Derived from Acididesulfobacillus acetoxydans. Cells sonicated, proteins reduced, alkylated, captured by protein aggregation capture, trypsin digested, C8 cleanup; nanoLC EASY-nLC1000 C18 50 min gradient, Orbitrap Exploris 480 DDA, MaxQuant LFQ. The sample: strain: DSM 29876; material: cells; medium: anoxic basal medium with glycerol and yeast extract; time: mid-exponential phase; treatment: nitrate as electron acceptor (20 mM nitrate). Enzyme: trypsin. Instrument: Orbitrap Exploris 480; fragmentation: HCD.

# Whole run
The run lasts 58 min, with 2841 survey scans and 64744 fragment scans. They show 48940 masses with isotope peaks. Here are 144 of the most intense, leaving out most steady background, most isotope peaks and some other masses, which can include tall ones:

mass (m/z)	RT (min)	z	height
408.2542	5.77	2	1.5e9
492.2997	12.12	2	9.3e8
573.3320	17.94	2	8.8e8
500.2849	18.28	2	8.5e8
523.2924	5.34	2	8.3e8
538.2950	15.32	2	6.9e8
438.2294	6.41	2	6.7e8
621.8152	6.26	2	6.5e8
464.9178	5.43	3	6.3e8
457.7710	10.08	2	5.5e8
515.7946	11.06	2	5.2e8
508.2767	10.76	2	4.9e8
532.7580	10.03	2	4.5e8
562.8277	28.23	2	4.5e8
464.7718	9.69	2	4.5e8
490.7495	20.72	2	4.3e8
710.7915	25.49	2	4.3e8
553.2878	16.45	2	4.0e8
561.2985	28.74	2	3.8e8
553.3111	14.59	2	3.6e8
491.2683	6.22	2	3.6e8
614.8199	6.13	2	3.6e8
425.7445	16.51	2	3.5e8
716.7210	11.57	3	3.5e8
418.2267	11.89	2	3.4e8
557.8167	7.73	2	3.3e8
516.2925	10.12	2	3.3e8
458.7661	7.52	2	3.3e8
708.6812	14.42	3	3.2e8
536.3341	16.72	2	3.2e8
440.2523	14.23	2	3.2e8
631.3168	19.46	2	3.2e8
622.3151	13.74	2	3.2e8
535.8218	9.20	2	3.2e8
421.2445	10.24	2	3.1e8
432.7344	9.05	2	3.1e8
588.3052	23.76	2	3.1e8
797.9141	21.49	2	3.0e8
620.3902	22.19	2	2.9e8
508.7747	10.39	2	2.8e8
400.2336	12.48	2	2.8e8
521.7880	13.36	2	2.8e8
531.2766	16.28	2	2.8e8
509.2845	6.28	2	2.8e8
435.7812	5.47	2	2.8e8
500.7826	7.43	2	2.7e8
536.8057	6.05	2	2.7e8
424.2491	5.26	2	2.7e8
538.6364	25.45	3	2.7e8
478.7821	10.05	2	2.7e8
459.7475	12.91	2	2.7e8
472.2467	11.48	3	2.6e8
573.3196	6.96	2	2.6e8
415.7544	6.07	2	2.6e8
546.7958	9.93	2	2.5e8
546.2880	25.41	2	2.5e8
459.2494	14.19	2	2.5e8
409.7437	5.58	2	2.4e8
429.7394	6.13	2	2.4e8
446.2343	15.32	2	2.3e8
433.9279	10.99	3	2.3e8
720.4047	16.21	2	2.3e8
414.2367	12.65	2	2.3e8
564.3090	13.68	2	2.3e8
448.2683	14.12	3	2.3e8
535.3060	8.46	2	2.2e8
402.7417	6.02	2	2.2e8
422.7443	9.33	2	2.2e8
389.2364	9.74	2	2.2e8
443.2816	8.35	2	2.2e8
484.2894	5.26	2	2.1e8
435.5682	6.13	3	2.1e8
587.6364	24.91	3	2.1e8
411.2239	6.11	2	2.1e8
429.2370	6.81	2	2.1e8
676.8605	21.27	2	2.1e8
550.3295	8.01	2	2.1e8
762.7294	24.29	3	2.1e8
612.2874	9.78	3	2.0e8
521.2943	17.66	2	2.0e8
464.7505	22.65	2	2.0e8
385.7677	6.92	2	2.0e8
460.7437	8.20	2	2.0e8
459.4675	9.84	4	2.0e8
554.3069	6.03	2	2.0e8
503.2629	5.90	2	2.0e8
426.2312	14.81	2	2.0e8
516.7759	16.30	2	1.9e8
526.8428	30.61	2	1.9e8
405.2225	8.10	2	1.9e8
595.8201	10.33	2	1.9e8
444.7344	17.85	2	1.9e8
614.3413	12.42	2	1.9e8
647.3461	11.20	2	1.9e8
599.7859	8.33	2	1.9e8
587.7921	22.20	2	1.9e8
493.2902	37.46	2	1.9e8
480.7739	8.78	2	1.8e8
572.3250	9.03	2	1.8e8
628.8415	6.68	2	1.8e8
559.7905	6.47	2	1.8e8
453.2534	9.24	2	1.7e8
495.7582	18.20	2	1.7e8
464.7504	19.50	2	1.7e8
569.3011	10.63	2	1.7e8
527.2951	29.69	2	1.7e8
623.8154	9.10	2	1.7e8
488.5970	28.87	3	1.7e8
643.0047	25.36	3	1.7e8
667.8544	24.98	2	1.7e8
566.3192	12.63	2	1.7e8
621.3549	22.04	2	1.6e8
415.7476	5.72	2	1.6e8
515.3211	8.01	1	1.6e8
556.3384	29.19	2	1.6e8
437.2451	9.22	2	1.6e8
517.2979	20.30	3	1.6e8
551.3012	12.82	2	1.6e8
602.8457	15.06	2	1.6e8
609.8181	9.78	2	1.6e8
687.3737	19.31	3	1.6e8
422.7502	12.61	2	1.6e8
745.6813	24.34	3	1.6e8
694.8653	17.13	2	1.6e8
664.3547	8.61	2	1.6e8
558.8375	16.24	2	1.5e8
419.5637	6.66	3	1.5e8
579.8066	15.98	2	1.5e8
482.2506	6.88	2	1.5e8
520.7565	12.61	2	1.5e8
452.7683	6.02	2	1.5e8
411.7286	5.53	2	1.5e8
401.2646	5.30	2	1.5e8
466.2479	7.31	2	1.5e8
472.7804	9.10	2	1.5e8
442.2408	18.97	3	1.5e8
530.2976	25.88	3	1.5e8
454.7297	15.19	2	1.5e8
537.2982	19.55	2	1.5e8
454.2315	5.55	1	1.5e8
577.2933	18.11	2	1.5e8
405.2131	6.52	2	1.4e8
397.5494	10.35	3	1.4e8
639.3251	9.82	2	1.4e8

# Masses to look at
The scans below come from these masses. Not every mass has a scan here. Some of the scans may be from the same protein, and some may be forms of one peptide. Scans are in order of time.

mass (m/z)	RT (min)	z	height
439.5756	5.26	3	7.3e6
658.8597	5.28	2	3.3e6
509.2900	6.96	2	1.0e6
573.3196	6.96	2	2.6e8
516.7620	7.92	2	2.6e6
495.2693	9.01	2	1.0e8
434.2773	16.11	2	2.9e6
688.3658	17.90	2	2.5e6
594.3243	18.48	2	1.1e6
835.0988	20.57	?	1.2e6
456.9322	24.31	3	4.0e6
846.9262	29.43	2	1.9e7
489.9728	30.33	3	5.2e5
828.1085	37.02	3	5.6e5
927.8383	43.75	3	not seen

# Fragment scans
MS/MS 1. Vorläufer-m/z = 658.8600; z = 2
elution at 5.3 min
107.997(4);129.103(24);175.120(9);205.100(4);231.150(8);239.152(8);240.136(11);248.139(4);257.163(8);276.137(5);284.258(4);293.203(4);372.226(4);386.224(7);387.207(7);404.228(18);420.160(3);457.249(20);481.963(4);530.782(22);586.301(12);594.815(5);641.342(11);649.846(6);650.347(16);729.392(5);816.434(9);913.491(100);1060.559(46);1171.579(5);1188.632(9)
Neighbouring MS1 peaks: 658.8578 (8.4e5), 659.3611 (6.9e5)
Sequences that fit: {"KQFPSGGSPQKR": "99%"}
Protein: Small ribosomal subunit protein uS12 (rpsL, A0A8S0XAM9)
Peak annotations: 175.120: y1, 239.152: b2-H2O, 240.136: b2-NH3, 248.139: int QF-CO, 257.163: b2, 276.137: int QF, 386.224: b3-H2O, 387.207: b3-NH3, 404.228: b3, 457.249: y9^2, 530.782: y10^2, 586.301: y11-NH3^2, 594.815: y11^2, 649.846: parent-H2O^2, 650.347: parent-NH3^2, 729.392: y7, 816.434: y8, 913.491: y9, 1060.559: y10, 1171.579: y11-NH3, 1188.632: y11

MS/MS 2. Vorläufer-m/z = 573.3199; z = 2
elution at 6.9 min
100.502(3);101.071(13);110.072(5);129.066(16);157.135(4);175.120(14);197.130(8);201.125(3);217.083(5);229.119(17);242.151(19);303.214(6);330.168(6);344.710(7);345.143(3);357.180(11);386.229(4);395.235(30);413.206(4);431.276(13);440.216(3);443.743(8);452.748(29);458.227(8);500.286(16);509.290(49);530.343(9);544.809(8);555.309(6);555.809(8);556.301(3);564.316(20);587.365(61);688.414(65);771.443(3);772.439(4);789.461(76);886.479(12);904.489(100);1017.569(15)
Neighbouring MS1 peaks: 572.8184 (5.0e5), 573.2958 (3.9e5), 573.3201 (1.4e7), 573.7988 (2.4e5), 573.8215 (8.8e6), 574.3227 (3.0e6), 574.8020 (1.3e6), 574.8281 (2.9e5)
Sequences that fit: {"GALDTTGVQKR": "99%"}
Protein: Small ribosomal subunit protein uS12 (rpsL, A0A8S0XAM9)
Peak annotations: 101.071: a2, 129.066: b2, 175.120: y1, 201.125: int LD-CO, 217.083: int DT, 229.119: int LD, 242.151: b3, 303.214: y2, 330.168: int LDT, 344.710: y6^2, 357.180: b4, 386.229: y7-H2O^2, 395.235: y7^2, 431.276: y3, 440.216: b5-H2O, 443.743: y8-H2O^2, 452.748: y8^2, 458.227: b5, 500.286: y9-H2O^2, 509.290: y9^2, 530.343: y4, 544.809: y10^2, 564.316: parent-H2O^2, 587.365: y5, 688.414: y6, 772.439: y7-NH3, 789.461: y7, 886.479: y8-H2O, 904.489: y8, 1017.569: y9

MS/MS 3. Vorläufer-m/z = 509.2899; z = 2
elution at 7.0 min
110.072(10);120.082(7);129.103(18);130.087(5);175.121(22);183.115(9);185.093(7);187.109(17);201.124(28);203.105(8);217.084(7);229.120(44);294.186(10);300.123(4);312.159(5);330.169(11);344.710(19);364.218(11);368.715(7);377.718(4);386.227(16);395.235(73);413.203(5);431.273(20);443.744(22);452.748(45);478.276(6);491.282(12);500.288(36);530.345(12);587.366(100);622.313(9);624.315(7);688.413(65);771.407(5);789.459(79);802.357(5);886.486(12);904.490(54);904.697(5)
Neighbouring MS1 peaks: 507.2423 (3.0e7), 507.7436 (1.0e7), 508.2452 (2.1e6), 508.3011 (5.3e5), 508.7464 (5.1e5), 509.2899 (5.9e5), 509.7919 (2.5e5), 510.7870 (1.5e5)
Relative to scan 2, this peptide measures about 128.06 Da lighter. The two peak together, so the shorter may have broken off the longer in the ion source. Shared peaks include scan 2's y4, y5, y6, y6^2, y7, y7^2, y8 and y8^2. Moved by the same mass: scan 2's b4 to 229.120 (b2 here), b5 to 330.169 (b3 here).
Sequences that fit: {"LDTTGVQKR": "99%"}
Protein: Small ribosomal subunit protein uS12 (rpsL, A0A8S0XAM9)
Peak annotations: 175.121: y1, 185.093: int TT-H2O, 201.124: a2, 203.105: int TT, 217.084: int DT, 229.120: b2, 294.186: y5^2, 312.159: b3-H2O, 330.169: b3, 344.710: y6^2, 386.227: y7-H2O^2, 395.235: y7^2, 413.203: b4-H2O, 431.273: y3, 443.744: y8-H2O^2, 452.748: y8^2, 500.288: parent-H2O^2, 530.345: y4, 587.366: y5, 688.413: y6, 789.459: y7, 886.486: y8-H2O, 904.490: y8

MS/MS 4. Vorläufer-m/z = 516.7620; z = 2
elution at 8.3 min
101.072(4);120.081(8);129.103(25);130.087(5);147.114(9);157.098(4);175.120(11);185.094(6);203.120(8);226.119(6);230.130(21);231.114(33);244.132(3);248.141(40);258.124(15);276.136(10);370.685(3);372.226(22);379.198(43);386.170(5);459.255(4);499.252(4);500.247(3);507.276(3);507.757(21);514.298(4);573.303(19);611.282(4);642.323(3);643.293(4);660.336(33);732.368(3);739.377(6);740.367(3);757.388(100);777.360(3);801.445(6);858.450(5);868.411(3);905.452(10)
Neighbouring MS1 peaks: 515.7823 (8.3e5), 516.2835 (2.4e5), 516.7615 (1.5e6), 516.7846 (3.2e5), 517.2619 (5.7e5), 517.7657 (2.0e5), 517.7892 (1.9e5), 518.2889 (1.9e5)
Sequences that fit: {"QFPSGGSPQK": "99%"}
Protein: Small ribosomal subunit protein uS12 (rpsL, A0A8S0XAM9)
Peak annotations: 101.072: a1, 120.081: F immonium, 129.103: y1-H2O, 130.087: y1-NH3, 147.114: y1, 157.098: int PS-CO, 185.094: int PS, 226.119: int PQ, 248.141: a2, 258.124: b2-H2O, 276.136: b2, 370.685: y8-NH3^2, 372.226: y3, 379.198: y8^2, 386.170: int PSGGS, 459.255: y4, 499.252: y5-NH3, 507.757: parent-H2O^2, 573.303: y6, 642.323: y7-H2O, 643.293: b7-H2O, 660.336: y7, 739.377: y8-H2O, 740.367: y8-NH3, 757.388: y8

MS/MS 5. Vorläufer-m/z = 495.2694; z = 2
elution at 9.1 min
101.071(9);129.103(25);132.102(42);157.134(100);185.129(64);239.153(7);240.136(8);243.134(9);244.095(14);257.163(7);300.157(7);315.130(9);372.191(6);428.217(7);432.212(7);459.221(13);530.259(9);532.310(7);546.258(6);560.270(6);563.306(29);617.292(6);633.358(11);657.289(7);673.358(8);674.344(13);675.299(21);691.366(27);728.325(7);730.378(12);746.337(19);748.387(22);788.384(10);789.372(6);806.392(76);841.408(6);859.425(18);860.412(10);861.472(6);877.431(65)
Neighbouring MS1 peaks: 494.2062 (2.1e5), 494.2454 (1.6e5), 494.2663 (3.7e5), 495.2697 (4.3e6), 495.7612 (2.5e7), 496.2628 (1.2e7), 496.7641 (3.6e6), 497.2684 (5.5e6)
Against scan 2, this peptide measures about 156.10 Da lighter. Moved by the same mass: scan 2's y6 to 532.310 (y5 here), y7 to 633.358 (y6 here), y8 to 748.387 (y7 here), y9 to 861.472 (y8 here).
Sequences that fit: {"GALDTTGVQK": "90%"}
Protein: Small ribosomal subunit protein uS12 (rpsL, A0A8S0XAM9)
Peak annotations: 101.071: a2, 129.103: y1-H2O, 257.163: y2-H2O, 532.310: y5, 633.358: y6, 730.378: y7-H2O, 748.387: y7, 861.472: y8

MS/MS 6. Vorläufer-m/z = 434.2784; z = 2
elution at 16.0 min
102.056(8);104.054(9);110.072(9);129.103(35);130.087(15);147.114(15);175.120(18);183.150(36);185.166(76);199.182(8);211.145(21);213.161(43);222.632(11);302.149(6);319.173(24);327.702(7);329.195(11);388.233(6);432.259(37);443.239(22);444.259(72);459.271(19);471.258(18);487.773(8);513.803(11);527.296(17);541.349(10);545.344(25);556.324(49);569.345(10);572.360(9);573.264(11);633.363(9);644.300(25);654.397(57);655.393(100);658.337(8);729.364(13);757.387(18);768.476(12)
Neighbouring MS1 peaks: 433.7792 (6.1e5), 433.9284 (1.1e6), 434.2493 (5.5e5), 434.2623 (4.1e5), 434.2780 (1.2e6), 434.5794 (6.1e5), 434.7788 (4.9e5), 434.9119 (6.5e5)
Sequences that fit: {"VLVLNPGR": "99%"}
Protein: Stage 0 sporulation protein A homolog (DEACI_0177, A0A8S0XCW3)
Peak annotations: 175.120: y1, 185.166: a2, 213.161: b2, 329.195: y3, 443.239: y4, 556.324: y5, 655.393: y6, 768.476: y7

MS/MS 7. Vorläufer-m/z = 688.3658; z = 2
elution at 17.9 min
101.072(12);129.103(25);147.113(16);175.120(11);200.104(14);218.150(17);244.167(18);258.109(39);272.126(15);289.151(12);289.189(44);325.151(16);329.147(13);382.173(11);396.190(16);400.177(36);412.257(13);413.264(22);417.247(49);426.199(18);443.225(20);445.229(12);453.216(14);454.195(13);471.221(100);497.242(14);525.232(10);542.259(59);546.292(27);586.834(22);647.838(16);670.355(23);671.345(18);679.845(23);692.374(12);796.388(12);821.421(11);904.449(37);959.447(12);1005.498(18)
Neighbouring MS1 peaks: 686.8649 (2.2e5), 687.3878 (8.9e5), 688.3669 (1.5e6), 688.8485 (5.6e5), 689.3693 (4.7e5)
Sequences that fit: unknown

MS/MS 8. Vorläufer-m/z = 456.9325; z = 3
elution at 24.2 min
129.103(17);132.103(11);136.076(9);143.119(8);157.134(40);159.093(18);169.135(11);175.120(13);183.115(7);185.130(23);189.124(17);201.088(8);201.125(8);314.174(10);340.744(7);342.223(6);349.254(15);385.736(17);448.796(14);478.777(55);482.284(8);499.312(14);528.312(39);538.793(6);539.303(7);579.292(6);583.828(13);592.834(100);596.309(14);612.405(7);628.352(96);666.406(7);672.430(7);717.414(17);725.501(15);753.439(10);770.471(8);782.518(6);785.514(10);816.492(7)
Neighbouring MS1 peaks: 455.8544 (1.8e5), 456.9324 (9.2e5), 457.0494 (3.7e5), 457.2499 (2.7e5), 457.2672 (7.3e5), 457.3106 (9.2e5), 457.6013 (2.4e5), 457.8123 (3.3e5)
Sequences that fit: {"LAEVWSLAPARR": "99%"}
Protein: Dihydroorotase (pyrC, A0A8S0W549)
Peak annotations: 157.134: a2, 159.093: W immonium, 175.120: y1, 183.115: int SL-H2O, 185.130: b2, 201.088: int AE, 201.125: int SL, 314.174: b3, 342.223: y6^2, 385.736: y7^2, 478.777: y8^2, 482.284: y4-NH3, 499.312: y4, 528.312: y9^2, 583.828: y10-H2O^2, 592.834: y10^2, 628.352: y11^2, 666.406: y6-NH3, 753.439: y7-NH3, 770.471: y7
Probably mixed in: KLKEILGL (2+), giving 132.103: y1, 189.124: y2, 672.430: y6, 725.501: b6, 782.518: b7, 785.514: y7

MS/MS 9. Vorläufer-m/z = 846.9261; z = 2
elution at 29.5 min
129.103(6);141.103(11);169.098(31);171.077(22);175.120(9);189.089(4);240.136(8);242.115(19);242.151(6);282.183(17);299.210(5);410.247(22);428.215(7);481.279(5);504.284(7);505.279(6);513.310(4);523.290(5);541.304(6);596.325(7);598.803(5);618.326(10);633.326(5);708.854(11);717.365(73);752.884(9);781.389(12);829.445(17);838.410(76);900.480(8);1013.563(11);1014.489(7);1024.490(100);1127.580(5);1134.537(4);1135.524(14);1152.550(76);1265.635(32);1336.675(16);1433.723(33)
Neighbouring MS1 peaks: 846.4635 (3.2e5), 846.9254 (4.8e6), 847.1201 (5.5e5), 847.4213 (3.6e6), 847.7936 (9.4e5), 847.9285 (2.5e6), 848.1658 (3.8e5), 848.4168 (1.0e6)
Sequences that fit: {"STAPALQWGYNSLER": "99%"}
Protein: Small ribosomal subunit protein uS12 (rpsL, A0A8S0XAM9)
Peak annotations: 141.103: int AP-CO, 169.098: int AP, 171.077: b2-H2O, 175.120: y1, 189.089: b2, 240.136: int APA, 242.115: b3-H2O, 242.151: int LQ, 282.183: int PAL, 428.215: b5, 504.284: y4, 513.310: a6, 523.290: b6-H2O, 541.304: b6, 596.325: int PALQW, 618.326: y5, 633.326: y10^2, 708.854: y12-NH3^2, 717.365: y12^2, 752.884: y13^2, 781.389: y6, 838.410: y7, 1024.490: y8, 1134.537: y9-H2O, 1135.524: y9-NH3, 1152.550: y9, 1265.635: y10, 1336.675: y11, 1433.723: y12
Probably mixed in: ALREDVGTGDLSAQILAPDLTGQAK (3+), giving 829.445: y8, 900.480: y9, 1013.563: y10, 1014.489: b10, 1127.580: b11

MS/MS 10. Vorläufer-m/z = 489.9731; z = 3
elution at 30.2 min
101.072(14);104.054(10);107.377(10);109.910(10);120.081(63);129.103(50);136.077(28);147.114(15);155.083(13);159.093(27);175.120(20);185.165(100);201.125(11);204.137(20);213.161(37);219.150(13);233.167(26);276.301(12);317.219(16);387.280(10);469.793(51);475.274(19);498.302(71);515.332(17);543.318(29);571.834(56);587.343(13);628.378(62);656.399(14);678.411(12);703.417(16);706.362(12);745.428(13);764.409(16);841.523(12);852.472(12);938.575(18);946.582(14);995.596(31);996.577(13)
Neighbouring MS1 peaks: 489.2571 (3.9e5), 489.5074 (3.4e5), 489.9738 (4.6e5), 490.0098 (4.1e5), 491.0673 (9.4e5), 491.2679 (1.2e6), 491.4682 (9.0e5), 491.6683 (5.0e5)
Sequences that fit: {"LVIFGPGKLPELGK": "99%"}
Protein: Sec-independent protein translocase protein TatA (tatA, A0A8S0W4F2)
Peak annotations: 120.081: F immonium, 129.103: y1-H2O, 147.114: y1, 155.083: int GP, 185.165: a2, 204.137: y2, 213.161: b2, 317.219: y3, 469.793: y9^2, 498.302: y10^2, 543.318: y5, 571.834: y11^2, 628.378: y12^2, 656.399: y6, 841.523: y8, 938.575: y9, 995.596: y10

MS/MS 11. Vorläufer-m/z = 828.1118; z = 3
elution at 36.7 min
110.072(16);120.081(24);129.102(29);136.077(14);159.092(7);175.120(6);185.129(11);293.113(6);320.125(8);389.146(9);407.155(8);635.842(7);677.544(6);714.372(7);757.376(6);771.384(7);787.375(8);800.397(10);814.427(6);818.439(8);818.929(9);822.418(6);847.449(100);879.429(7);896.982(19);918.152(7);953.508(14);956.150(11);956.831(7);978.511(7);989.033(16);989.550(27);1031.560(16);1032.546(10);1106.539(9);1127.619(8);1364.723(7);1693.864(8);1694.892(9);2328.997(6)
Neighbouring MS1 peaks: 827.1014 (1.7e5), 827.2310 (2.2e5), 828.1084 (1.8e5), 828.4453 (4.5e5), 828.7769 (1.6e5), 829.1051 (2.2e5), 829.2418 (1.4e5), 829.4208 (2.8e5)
Sequences that fit: {"DGFSVALVPTMGYLHEGHLALVR": "90%"}
Protein: Pantothenate synthetase (panC, A0A8S0W6K1)
Peak annotations: 110.072: H immonium, 120.081: F immonium, 136.077: Y immonium, 175.120: y1, 185.129: int AL, 320.125: b3, 389.146: b4-H2O, 407.155: b4, 822.418: parent-NH3^3, 847.449: y15^2, 896.982: y16^2, 953.508: y17^2, 989.033: y18^2, 1031.560: y9, 1127.619: y10-NH3, 1364.723: y12, 1693.864: y15

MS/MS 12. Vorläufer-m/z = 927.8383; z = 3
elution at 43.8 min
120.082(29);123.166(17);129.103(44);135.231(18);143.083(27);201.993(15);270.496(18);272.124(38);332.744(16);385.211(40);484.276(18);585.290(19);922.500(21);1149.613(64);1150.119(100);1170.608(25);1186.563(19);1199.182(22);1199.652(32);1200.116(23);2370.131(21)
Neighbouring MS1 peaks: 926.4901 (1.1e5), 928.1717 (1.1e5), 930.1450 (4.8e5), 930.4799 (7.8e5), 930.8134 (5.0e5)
Sequences that fit: {"AAEIVPIKNFLDKTAYETFVNELR": "60%", "other": "40%"}
Protein: PTS system mannitol-specific EIICB component (DEACI_0764, A0A8S0XB68), if the peptide is right
Peak annotations: 120.082: F immonium, 143.083: b2, 272.124: b3, 385.211: b4, 484.276: b5, 1149.613: y19^2, 1150.119: y19^2+i

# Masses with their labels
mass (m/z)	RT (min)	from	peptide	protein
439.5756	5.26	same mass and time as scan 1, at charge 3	KQFPSGGSPQKR	rpsL
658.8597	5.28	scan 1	KQFPSGGSPQKR	rpsL
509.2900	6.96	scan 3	LDTTGVQKR	rpsL
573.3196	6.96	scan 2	GALDTTGVQKR	rpsL
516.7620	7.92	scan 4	QFPSGGSPQK	rpsL
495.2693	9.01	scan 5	GALDTTGVQK	rpsL
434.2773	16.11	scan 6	VLVLNPGR	Stage 0 sporulation protein A homolog (A0A8S0XCW3)
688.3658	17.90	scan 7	unknown	-
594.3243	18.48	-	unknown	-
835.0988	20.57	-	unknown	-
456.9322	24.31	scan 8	LAEVWSLAPARR	pyrC
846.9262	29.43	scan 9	STAPALQWGYNSLER	rpsL
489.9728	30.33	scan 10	LVIFGPGKLPELGK	tatA
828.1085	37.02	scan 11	DGFSVALVPTMGYLHEGHLALVR	panC
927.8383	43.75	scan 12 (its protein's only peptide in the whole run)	AAEIVPIKNFLDKTAYETFVNELR (uncertain)	PTS system mannitol-specific EIICB component (A0A8S0XB68), if the peptide is right (rests on one peptide)

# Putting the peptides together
- Scans 1, 2, 3, 4, 5 and 9: 6 peptides of Small ribosomal subunit protein uS12 (rpsL, A0A8S0XAM9). These scans cover residues 19-45 and 114-124 of its 139 residues.